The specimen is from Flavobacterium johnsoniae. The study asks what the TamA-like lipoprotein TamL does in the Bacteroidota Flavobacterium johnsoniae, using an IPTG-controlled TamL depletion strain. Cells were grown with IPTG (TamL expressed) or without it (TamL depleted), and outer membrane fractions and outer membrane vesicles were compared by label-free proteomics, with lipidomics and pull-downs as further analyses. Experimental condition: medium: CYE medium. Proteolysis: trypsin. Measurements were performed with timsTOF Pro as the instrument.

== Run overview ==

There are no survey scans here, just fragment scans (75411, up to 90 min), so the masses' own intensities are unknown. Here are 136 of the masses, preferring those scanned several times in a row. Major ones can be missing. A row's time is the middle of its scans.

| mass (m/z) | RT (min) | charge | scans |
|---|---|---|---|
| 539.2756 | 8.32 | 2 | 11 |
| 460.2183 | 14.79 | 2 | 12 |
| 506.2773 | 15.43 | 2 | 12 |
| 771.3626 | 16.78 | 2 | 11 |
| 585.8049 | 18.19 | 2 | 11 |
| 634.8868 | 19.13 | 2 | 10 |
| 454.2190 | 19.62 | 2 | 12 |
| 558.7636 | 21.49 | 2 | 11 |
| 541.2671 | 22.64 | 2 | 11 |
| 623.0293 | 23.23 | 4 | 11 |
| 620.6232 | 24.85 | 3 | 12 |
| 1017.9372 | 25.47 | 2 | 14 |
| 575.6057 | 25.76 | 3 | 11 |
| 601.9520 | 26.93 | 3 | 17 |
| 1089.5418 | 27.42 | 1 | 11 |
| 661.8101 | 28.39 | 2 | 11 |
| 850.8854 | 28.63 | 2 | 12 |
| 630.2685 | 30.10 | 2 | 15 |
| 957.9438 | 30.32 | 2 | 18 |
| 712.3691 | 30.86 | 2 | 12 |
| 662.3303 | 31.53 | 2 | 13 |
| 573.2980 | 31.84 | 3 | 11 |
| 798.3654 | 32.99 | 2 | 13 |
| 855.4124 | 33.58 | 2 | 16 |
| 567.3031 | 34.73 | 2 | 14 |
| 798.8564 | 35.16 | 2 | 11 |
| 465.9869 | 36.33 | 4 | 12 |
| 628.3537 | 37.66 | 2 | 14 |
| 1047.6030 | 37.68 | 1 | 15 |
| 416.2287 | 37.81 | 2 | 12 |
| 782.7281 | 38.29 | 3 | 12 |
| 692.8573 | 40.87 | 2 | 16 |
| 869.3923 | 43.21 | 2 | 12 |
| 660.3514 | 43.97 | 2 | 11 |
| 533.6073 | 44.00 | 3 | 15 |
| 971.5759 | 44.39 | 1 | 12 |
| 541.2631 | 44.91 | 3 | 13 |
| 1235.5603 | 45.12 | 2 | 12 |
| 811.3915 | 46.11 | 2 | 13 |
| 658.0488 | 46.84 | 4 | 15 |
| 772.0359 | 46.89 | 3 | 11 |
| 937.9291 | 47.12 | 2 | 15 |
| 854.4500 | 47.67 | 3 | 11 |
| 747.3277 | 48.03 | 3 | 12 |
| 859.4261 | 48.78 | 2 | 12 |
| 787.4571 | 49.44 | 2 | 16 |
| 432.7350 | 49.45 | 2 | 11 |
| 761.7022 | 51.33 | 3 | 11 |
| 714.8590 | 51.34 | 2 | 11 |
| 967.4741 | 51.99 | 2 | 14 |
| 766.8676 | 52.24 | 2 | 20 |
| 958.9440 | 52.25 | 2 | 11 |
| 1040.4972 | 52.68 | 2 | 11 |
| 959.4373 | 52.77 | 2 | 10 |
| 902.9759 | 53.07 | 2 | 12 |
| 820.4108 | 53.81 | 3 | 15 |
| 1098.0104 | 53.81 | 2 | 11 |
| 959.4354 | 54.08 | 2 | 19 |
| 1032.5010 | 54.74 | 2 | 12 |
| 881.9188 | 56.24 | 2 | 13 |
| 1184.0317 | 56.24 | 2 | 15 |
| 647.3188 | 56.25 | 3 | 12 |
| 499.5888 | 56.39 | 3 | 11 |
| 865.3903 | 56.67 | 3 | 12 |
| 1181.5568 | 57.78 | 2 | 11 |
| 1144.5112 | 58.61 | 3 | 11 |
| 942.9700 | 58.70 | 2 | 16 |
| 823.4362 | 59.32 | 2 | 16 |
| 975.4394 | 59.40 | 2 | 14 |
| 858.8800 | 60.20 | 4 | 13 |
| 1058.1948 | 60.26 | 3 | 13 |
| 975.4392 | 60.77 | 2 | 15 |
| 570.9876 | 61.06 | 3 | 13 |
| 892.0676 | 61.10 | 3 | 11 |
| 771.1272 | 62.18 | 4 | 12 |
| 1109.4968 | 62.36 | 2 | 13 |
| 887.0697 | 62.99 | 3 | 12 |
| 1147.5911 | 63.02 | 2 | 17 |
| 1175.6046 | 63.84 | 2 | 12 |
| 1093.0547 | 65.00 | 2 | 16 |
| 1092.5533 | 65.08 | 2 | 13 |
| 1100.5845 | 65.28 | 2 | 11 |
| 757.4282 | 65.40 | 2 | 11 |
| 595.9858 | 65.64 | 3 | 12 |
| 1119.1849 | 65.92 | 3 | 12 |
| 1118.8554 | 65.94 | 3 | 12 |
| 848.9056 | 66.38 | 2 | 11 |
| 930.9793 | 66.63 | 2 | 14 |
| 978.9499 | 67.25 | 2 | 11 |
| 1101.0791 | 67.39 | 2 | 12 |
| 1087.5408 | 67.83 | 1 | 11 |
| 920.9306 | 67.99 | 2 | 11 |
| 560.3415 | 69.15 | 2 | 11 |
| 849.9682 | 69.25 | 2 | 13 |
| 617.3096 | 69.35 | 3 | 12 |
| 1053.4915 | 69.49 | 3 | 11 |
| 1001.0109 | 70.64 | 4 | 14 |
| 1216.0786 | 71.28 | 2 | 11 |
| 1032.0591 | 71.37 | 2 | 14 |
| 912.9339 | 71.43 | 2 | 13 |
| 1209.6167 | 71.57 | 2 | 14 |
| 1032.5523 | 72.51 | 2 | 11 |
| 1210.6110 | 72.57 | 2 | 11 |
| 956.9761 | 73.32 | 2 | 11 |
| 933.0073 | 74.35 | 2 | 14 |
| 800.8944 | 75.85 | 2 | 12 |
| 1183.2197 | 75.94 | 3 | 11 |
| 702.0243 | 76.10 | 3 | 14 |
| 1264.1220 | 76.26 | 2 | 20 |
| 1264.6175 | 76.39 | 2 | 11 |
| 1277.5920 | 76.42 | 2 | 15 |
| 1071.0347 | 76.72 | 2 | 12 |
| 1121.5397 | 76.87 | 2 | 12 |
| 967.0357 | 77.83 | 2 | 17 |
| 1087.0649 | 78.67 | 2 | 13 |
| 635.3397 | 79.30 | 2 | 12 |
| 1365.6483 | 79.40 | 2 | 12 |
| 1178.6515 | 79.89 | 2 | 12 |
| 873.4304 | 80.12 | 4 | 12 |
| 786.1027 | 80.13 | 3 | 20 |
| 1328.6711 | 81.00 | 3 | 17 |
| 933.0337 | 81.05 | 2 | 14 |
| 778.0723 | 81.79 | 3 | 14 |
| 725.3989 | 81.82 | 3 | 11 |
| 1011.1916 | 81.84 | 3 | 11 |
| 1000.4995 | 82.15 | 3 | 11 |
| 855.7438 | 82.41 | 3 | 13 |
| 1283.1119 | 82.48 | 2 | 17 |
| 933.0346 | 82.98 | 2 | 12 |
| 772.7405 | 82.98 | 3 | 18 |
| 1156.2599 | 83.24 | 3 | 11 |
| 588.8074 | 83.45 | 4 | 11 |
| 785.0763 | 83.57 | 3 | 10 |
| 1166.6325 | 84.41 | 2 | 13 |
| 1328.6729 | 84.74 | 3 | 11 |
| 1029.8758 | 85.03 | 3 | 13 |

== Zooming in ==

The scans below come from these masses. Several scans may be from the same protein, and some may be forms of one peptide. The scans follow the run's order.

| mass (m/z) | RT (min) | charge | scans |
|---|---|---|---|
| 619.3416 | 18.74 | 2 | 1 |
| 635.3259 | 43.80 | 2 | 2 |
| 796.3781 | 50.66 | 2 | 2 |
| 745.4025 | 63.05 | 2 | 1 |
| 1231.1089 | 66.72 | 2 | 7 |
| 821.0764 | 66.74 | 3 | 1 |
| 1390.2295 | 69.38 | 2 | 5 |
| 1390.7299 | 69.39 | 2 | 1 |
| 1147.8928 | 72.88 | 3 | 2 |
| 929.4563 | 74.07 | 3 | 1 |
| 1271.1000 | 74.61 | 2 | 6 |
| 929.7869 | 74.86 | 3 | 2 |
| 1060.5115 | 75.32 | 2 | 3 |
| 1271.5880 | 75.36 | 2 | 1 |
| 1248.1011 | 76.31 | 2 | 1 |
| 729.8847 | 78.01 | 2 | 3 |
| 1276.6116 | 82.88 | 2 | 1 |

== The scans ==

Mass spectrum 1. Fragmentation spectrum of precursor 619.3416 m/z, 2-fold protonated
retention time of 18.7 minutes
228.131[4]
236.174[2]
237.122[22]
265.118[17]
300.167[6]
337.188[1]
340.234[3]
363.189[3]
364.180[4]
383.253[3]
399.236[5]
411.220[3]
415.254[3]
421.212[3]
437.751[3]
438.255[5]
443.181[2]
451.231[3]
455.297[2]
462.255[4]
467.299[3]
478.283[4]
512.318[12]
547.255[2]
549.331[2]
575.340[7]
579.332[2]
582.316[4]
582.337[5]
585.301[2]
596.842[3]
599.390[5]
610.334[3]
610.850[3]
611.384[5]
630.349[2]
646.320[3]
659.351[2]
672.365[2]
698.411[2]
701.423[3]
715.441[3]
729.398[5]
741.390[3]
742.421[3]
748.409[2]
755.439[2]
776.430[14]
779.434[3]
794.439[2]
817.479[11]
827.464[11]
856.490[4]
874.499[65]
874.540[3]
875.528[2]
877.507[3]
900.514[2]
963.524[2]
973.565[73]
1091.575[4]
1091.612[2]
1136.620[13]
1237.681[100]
Fragment assignments: none
Putative IDs: no reliable match

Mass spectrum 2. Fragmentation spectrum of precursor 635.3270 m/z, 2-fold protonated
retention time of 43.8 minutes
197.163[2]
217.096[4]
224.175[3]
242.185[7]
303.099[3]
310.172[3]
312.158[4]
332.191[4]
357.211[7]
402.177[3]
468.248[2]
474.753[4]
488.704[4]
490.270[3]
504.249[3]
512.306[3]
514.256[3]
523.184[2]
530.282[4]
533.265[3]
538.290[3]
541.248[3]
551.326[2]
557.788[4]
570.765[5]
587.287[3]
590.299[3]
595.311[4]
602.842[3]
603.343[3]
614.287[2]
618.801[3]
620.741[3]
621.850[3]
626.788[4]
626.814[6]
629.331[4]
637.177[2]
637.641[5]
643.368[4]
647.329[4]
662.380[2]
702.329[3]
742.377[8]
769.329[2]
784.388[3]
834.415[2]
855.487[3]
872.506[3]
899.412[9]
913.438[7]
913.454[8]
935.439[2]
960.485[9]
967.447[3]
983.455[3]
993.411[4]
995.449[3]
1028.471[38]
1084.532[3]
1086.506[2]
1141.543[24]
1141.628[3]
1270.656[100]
Fragment assignments: 224.18 [b2-H2O]; 242.19 [b2]; 310.17 [y2]; 357.21 [b3]; 538.29 [y4]; 595.31 [y5]; 626.81 [precursor-NH3^2+]; 742.38 [y6]; 913.44 [y8]; 960.49 [b9]; 1028.47 [y9]; 1141.54 [y10]
Putative IDs:
1. KLN(+0.98)GNFGLDYK 80%
2. KIN(+0.98)GNFGLDYK 20%
From: SusC-like TonB-dependent receptor (Fjoh_2431, A5FH56)

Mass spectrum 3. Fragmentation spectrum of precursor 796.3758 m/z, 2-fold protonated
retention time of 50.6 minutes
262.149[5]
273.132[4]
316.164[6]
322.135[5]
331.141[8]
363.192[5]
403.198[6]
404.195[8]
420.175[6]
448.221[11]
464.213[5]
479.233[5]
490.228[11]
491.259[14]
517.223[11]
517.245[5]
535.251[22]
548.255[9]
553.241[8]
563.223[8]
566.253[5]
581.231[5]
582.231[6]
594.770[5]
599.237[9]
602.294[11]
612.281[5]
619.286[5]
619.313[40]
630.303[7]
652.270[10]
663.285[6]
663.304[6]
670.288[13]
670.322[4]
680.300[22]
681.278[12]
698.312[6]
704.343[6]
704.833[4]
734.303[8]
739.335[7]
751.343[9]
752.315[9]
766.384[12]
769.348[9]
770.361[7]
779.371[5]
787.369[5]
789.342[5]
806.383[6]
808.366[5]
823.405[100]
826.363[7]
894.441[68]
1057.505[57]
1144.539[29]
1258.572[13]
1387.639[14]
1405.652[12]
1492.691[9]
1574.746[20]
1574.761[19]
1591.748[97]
Fragment assignments: 262.15 [y2]; 316.16 [b3-H2O]; 363.19 [y3]; 403.20 [y7-H2O^2+]; 404.20 [FQQ internal]; 448.22 [b4]; 491.26 [y4]; 517.25 [b5-H2O]; 535.25 [b5]; 602.29 [y5-NH3]; 619.31 [y5]; 670.32 [a6]; 680.30 [b6-H2O]; 681.28 [b6-NH3]; 698.31 [b6]; 751.34 [b7-H2O]; 752.32 [b7-NH3]; 766.38 [y6]; 769.35 [b7]; 787.37 [precursor-H2O^2+]; 806.38 [y7-NH3]; 808.37 [b8-H2O]; 823.41 [y7]; 826.36 [b8]; 894.44 [y8]; 1057.51 [y9]; 1144.54 [y10]; 1258.57 [y11]; 1387.64 [y12-H2O]; 1405.65 [y12]; 1492.69 [y13]; 1591.75 [precursor]
Putative IDs:
1. VSFNSYAGFQQTSR 99%
From: SusC-like TonB-dependent receptor (Fjoh_2431, A5FH56)

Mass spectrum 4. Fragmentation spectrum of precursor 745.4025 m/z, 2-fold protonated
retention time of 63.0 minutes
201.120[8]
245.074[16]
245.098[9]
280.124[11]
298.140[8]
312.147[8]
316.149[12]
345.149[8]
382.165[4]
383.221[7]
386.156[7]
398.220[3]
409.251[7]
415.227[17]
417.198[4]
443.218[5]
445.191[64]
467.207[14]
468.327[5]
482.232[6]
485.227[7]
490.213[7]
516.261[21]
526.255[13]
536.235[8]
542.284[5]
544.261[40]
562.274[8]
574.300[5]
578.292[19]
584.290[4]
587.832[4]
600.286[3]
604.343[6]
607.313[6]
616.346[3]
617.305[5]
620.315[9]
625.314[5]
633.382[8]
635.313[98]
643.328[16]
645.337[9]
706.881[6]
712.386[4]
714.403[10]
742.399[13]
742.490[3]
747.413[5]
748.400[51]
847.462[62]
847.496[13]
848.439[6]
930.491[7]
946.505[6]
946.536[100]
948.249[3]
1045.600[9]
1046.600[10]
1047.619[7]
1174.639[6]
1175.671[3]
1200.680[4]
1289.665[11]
Fragment assignments: 201.12 [b2]; 245.07 [DE internal]; 298.14 [b3-H2O]; 316.15 [b3]; 415.23 [y4]; 417.20 [a4]; 445.19 [b4]; 516.26 [a5]; 526.26 [b5-H2O]; 544.26 [b5]; 578.29 [y5]; 587.83 [y11^2+]; 617.31 [y6-H2O]; 625.31 [b6-H2O]; 635.31 [y6]; 643.33 [b6]; 645.34 [y12^2+]; 714.40 [a7]; 742.40 [b7]; 748.40 [y7]; 847.46 [y8]; 946.54 [y9]; 1045.60 [y10]; 1046.60 [y10 13C]; 1174.64 [y11]; 1289.67 [y12]
Putative IDs:
1. SLDEVVVIGYGT(-18.01)QK 85%
From: SusC-like TonB-dependent receptor (Fjoh_2431, A5FH56)

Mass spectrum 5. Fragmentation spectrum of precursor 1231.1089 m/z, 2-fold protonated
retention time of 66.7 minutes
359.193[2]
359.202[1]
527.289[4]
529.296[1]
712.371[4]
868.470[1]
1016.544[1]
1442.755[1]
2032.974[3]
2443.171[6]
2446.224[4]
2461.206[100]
Fragment assignments: 359.20 [y3]; 527.29 [y5]; 712.37 [y7]; 868.47 [y9]; 1442.76 [y15]; 2032.97 [y21]; 2461.21 [precursor]
Putative IDs:
1. VTEVNNGTGFIEGGAFGVGQPAPSR 90%
From: SusC-like TonB-dependent receptor (Fjoh_2431, A5FH56)

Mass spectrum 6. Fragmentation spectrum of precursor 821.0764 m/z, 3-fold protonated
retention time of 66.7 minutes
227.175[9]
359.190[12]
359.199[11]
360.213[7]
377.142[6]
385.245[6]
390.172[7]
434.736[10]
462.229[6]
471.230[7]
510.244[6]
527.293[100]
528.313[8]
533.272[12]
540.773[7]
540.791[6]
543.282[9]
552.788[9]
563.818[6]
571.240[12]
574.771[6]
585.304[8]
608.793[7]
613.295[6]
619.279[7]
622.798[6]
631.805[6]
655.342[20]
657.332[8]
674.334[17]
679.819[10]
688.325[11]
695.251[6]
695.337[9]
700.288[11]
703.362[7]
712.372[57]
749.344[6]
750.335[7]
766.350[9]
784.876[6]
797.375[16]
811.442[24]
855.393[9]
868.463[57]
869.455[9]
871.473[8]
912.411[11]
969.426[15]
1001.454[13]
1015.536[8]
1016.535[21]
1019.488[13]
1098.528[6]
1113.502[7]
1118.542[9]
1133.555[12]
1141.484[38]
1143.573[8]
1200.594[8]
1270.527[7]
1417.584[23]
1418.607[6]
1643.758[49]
The same neutral mass as scan 5, at another charge and at about the same time. Shared peaks include that scan's y3, y5, y7 and y9.
Fragment assignments: 359.20 [y3]; 434.74 [y9^2+]; 527.29 [y5]; 543.28 [b5]; 655.34 [y6]; 657.33 [b6]; 695.34 [y7-NH3]; 712.37 [y7]; 797.38 [b8-H2O]; 811.44 [y8]; 855.39 [b9-NH3]; 868.46 [y9]; 1001.45 [b10-H2O]; 1015.54 [y10]; 1019.49 [b10]; 1143.57 [y12]; 1200.59 [y13]
Putative IDs:
1. VTEVNNGTGFIEGGAFGVGQPAPSR 99%
From: SusC-like TonB-dependent receptor (Fjoh_2431, A5FH56)

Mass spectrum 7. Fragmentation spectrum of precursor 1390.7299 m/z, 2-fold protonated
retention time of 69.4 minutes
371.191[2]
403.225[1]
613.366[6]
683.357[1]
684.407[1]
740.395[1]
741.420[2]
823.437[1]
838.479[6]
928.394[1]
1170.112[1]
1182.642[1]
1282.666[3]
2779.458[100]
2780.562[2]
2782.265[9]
Fragment assignments: 371.19 [b3]; 403.23 [y3]; 613.37 [y5]; 683.36 [y14-H2O^2+]; 684.41 [y6]; 740.40 [b7]; 741.42 [y7]; 823.44 [b8-H2O]; 838.48 [y8]; 1170.11 [y24^2+]; 1282.67 [y13]
Putative IDs:
1. IEQALQGTVSGVN(+0.98)VTTQSGAPGAPLDIR 50%
2. IEQALQGTVSGVNVTTQSGAPGAPLDIR isolated at M+1 30%
From: SusC-like TonB-dependent receptor (Fjoh_2431, A5FH56), if the peptide is right

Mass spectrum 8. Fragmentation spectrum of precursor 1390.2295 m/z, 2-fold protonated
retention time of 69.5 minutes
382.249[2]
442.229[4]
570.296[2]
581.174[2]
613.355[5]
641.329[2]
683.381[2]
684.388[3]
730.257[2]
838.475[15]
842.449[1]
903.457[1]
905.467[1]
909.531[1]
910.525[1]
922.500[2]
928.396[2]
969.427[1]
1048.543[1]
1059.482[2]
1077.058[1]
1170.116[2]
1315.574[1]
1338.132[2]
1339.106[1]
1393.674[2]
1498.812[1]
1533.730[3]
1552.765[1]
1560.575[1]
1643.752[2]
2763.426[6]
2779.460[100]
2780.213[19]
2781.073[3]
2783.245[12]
Fragment assignments: 442.23 [b4]; 613.36 [y5]; 683.38 [b6]; 838.48 [y8]; 909.53 [y9]; 922.50 [b9-H2O]; 2779.46 [precursor]
Putative IDs:
1. IEQALQGTVSGVNVTTQSGAPGAPLDIR 60%
From: SusC-like TonB-dependent receptor (Fjoh_2431, A5FH56), if the peptide is right

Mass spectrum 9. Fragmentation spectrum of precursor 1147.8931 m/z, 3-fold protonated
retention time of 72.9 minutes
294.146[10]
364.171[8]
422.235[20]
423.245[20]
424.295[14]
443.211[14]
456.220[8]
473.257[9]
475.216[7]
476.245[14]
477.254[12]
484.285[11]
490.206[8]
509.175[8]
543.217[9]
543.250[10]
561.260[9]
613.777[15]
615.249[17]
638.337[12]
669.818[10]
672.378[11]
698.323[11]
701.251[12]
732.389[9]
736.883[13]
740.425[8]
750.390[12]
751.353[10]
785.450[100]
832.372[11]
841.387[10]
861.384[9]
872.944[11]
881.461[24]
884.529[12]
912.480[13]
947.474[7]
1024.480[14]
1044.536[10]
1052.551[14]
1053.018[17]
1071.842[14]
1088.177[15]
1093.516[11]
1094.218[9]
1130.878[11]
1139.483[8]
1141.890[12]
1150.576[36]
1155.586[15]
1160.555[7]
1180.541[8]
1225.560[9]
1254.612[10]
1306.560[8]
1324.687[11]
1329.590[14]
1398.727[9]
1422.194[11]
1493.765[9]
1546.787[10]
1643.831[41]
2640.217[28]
Fragment assignments: 422.24 [y4]; 669.82 [y13^2+]; 672.38 [b6]; 698.32 [y14^2+]; 785.45 [b7]; 832.37 [y18-NH3^2+]; 1024.48 [y10]; 1141.89 [precursor-H2O^3+]; 1155.59 [b11]; 1225.56 [y12]; 1324.69 [b13-NH3]; 1398.73 [b14]; 2640.22 [y28-NH3]
Putative IDs:
1. LPVYAQLPSDASVGTYVGGGNGLSNSDANSQGFAK 90%
From: RagB/SusD domain protein (Fjoh_4499, A5FBC2)

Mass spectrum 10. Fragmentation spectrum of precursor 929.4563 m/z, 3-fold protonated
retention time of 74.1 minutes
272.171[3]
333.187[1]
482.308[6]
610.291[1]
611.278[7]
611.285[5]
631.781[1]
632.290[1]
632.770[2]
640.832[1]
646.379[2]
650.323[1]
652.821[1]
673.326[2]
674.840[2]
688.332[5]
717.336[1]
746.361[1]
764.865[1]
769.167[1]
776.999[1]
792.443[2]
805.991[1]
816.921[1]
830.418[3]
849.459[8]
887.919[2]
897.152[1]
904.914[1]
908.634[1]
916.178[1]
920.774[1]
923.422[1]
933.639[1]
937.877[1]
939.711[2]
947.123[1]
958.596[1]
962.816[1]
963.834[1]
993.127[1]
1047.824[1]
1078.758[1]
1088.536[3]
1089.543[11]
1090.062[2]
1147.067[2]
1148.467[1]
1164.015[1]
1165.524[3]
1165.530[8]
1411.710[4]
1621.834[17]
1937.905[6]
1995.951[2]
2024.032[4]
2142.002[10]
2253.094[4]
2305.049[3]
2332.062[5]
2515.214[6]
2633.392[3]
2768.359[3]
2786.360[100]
Fragment assignments: 272.17 [y2]; 482.31 [y4]; 611.29 [b5]; 688.33 [b14^2+]; 764.87 [b17-H2O^2+]; 792.44 [y6]; 830.42 [b18^2+]; 849.46 [y7]; 887.92 [b19^2+]; 923.42 [b9]; 1088.54 [y22^2+]; 1165.53 [b12]; 1411.71 [y13]; 1621.83 [y15]; 1937.91 [b20]; 2142.00 [b22]; 2305.05 [b23]; 2515.21 [b25]; 2786.36 [precursor]
Putative IDs:
1. YKGFDPGASNGAPIGGGIDYGFYPIPR 90%
From: SusC-like TonB-dependent receptor (Fjoh_2431, A5FH56)

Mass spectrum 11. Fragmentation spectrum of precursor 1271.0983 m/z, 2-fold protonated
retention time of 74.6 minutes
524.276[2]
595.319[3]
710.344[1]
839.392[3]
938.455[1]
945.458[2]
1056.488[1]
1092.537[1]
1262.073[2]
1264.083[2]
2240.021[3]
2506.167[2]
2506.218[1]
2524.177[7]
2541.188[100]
Fragment assignments: 524.28 [y4]; 595.32 [y5]; 710.34 [y6]; 839.39 [y7]; 938.46 [y8]; 945.46 [b10]; 1056.49 [y18^2+]; 1092.54 [b11]; 1262.07 [precursor-H2O^2+]; 2240.02 [y20]; 2541.19 [precursor]
Putative IDs:
1. VTTGATSNNVFSNYFVEDASYVR 90%
From: SusC-like TonB-dependent receptor (Fjoh_2431, A5FH56)

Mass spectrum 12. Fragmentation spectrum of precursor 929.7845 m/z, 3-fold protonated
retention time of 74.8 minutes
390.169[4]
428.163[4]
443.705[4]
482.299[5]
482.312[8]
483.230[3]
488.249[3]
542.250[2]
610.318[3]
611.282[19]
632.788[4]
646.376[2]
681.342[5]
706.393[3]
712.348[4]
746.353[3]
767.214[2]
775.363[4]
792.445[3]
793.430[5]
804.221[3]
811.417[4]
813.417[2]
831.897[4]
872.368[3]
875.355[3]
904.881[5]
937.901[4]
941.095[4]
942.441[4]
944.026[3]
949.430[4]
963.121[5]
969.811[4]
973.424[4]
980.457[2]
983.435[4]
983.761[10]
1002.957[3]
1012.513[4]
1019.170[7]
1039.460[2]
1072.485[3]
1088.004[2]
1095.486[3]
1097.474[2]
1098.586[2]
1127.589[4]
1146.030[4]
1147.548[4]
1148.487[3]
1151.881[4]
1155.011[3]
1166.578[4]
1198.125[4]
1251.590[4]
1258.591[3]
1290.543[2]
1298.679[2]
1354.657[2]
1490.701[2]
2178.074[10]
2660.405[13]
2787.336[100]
Relative to scan 10, this peptide measures about 0.98 Da heavier. The peaks in common include scan 10's b5, y4 and y6.
Fragment assignments: 482.31 [y4]; 611.28 [b5]; 792.45 [y6]; 811.42 [y15^2+]; 1012.51 [y8]; 1095.49 [b11]; 1148.49 [b12-H2O]; 1258.59 [b25^2+]; 1354.66 [y12]; 1490.70 [b16]; 2787.34 [precursor]
Putative IDs:
1. YKGFDPGASN(+0.98)GAPIGGGIDYGFYPIPR 80%
From: SusC-like TonB-dependent receptor (Fjoh_2431, A5FH56), if the peptide is right

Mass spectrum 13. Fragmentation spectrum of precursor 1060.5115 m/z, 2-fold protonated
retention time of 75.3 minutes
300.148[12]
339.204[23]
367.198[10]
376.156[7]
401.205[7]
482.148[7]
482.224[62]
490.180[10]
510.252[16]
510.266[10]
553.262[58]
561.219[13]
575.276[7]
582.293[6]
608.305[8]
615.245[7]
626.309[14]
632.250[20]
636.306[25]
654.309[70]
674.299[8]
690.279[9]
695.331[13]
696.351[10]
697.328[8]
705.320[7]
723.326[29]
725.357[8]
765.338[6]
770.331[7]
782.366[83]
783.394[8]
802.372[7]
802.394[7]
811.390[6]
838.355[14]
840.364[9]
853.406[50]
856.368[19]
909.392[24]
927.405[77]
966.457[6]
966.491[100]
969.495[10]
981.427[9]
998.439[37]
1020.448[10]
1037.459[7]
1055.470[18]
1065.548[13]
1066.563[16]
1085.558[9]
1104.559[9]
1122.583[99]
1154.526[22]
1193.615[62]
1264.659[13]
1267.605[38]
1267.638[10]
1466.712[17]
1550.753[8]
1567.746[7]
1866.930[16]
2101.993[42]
Fragment assignments: 339.20 [a4]; 367.20 [b4]; 401.21 [IDAT internal]; 482.22 [b5]; 510.25 [y4]; 553.26 [b6]; 636.31 [b7-H2O]; 654.31 [b7]; 695.33 [y6]; 723.33 [b8-H2O]; 725.36 [y15-NH3^2+]; 765.34 [y7-NH3]; 782.37 [y7]; 811.39 [y17-NH3^2+]; 838.36 [b9-H2O]; 853.41 [y8]; 856.37 [b9]; 909.39 [b10-H2O]; 927.41 [b10]; 966.49 [y9]; 981.43 [b11-NH3]; 998.44 [b11]; 1037.46 [b12-H2O]; 1055.47 [b12]; 1065.55 [y10]; 1104.56 [y11-H2O]; 1122.58 [y11]; 1154.53 [b13]; 1193.62 [y12]; 1264.66 [y13]; 1267.61 [b14]; 1466.71 [y15]; 1550.75 [y16-NH3]; 1567.75 [y16]; 1866.93 [y19]
Putative IDs:
1. (-17.03)-QAAIDATSDAAGVLASNADTFK 99%
From: RagB/SusD domain protein (Fjoh_4499, A5FBC2)

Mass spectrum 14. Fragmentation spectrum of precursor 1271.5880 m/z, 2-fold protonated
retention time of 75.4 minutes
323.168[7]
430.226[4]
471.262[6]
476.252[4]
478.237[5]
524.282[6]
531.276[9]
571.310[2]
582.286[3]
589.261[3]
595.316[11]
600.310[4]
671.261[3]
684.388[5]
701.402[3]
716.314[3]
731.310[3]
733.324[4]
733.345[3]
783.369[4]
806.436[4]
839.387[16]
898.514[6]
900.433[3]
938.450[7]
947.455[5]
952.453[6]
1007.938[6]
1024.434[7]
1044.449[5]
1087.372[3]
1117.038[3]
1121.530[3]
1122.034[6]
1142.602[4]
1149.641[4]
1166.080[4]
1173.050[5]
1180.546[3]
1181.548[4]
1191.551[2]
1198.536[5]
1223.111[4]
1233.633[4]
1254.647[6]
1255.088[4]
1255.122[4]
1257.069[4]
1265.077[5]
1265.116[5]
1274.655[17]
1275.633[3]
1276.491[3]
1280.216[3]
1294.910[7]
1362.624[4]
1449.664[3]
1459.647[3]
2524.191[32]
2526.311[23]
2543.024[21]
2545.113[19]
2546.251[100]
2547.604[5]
Against scan 11, the neutral mass is about 0.98 Da heavier. The peaks in common include that scan's y4, y5, y7 and y8.
Fragment assignments: 430.23 [b5]; 524.28 [y4]; 531.28 [b6]; 595.32 [y5]; 716.31 [b8-NH3]; 733.35 [b8]; 839.39 [y7]; 938.45 [y8]; 1180.55 [b12]; 1362.62 [y11]; 1449.66 [y12]
Putative IDs:
1. VTTGATSN(+0.98)NVFSNYFVEDASYVR 75%
2. VTTGATSNN(+0.98)VFSNYFVEDASYVR 10%
From: SusC-like TonB-dependent receptor (Fjoh_2431, A5FH56)

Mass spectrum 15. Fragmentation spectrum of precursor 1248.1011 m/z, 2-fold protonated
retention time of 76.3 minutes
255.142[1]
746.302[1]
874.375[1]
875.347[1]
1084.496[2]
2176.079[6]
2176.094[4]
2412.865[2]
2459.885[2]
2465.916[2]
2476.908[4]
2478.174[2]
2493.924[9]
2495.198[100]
Fragment assignments: 255.14 [y2-NH3]; 746.30 [b8]; 874.38 [b10]; 1084.50 [b12]; 2176.08 [y22]; 2495.20 [precursor]
Putative IDs:
1. GFDPGASNGAPIGGGIDYGFYPIPR 60%
From: SusC-like TonB-dependent receptor (Fjoh_2431, A5FH56), if the peptide is right

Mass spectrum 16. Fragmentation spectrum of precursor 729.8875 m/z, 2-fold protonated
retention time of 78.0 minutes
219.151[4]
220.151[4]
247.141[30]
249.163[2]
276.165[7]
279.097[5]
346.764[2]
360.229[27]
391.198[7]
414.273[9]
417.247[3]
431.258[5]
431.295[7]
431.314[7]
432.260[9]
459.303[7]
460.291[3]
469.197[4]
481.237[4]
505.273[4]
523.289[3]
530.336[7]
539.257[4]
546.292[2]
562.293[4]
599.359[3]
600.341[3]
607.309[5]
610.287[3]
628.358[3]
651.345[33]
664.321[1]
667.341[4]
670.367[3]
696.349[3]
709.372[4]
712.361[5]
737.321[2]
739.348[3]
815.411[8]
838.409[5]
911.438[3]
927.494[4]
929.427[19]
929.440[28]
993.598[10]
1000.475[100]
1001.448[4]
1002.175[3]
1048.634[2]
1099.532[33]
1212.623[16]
Fragment assignments: 219.15 [a2]; 247.14 [b2]; 276.17 [y2]; 279.10 [DY internal]; 360.23 [b3]; 391.20 [y3]; 459.30 [b4]; 530.34 [b5]; 651.35 [y5]; 911.44 [y7-H2O]; 929.44 [y7]; 1000.48 [y8]; 1099.53 [y9]; 1212.62 [y10]
Putative IDs:
1. VFIVADYFIDTR 99%
From: SusC-like TonB-dependent receptor (Fjoh_2431, A5FH56)

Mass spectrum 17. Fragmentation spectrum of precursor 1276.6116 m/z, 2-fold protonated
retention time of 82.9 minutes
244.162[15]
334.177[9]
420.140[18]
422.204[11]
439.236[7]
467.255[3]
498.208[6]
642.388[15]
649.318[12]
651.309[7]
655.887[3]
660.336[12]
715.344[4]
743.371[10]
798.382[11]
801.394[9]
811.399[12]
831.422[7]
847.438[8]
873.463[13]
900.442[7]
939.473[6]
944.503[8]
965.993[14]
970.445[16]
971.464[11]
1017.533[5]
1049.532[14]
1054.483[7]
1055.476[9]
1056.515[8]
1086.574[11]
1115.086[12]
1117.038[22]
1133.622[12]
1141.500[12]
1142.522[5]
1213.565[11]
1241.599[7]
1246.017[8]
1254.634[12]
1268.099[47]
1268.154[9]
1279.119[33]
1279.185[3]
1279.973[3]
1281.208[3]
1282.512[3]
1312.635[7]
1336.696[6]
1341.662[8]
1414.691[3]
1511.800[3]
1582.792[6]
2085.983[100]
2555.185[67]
Fragment assignments: 244.16 [y2]; 651.31 [b6]; 798.38 [b7]; 939.47 [y8]; 1054.48 [y9]; 1117.04 [y20^2+]; 1141.50 [y10]; 1213.57 [b11]; 1268.10 [precursor-NH3^2+]; 1312.64 [b12]; 2085.98 [y19]
Putative IDs:
1. VGYFPSFTAGWVVSDESFFGQPK 90%
From: SusC-like TonB-dependent receptor (Fjoh_2431, A5FH56)

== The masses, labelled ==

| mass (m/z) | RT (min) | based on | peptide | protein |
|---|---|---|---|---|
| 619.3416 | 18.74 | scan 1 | unlabelled | - |
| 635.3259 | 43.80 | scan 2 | KLN(+0.98)GNFGLDYK (I or L uncertain) | SusC-like TonB-dependent receptor (A5FH56) |
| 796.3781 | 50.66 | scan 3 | VSFNSYAGFQQTSR | SusC-like TonB-dependent receptor (A5FH56) |
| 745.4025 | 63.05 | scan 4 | SLDEVVVIGYGT(-18.01)QK | SusC-like TonB-dependent receptor (A5FH56) |
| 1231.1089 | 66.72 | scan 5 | VTEVNNGTGFIEGGAFGVGQPAPSR | SusC-like TonB-dependent receptor (A5FH56) |
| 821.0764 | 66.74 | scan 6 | VTEVNNGTGFIEGGAFGVGQPAPSR | SusC-like TonB-dependent receptor (A5FH56) |
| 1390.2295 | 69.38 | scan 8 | IEQALQGTVSGVNVTTQSGAPGAPLDIR (uncertain) | SusC-like TonB-dependent receptor (A5FH56), if the peptide is right |
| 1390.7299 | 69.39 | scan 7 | IEQALQGTVSGVN(+0.98)VTTQSGAPGAPLDIR (uncertain) | SusC-like TonB-dependent receptor (A5FH56), if the peptide is right |
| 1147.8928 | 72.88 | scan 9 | LPVYAQLPSDASVGTYVGGGNGLSNSDANSQGFAK | RagB/SusD domain protein (A5FBC2) |
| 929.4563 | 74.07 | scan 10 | YKGFDPGASNGAPIGGGIDYGFYPIPR | SusC-like TonB-dependent receptor (A5FH56) |
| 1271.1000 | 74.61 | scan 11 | VTTGATSNNVFSNYFVEDASYVR | SusC-like TonB-dependent receptor (A5FH56) |
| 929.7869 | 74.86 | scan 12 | YKGFDPGASN(+0.98)GAPIGGGIDYGFYPIPR (uncertain) | SusC-like TonB-dependent receptor (A5FH56), if the peptide is right |
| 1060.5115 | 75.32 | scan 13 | (-17.03)-QAAIDATSDAAGVLASNADTFK | RagB/SusD domain protein (A5FBC2) |
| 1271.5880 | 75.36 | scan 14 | VTTGATSN(+0.98)NVFSNYFVEDASYVR (site uncertain) | SusC-like TonB-dependent receptor (A5FH56) |
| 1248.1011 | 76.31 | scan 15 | GFDPGASNGAPIGGGIDYGFYPIPR (uncertain) | SusC-like TonB-dependent receptor (A5FH56), if the peptide is right |
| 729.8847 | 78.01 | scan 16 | VFIVADYFIDTR | SusC-like TonB-dependent receptor (A5FH56) |
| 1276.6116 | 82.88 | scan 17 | VGYFPSFTAGWVVSDESFFGQPK | SusC-like TonB-dependent receptor (A5FH56) |

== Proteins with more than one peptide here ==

- Scans 2, 3, 4, 5, 6, 10, 11, 14, 16 and 17: 8 peptides of SusC-like TonB-dependent receptor (Fjoh_2431, A5FH56). These scans cover residues 98-111, 231-244, 421-431, 589-611, 686-697, 762-786, 915-937 and 975-1001 of its 1011 residues. Scans 7, 8, 12 and 15 may belong here too.
- Scans 9 and 13: 2 peptides of RagB/SusD domain protein (Fjoh_4499, A5FBC2). These scans cover residues 218-239 and 279-313 of its 474 residues.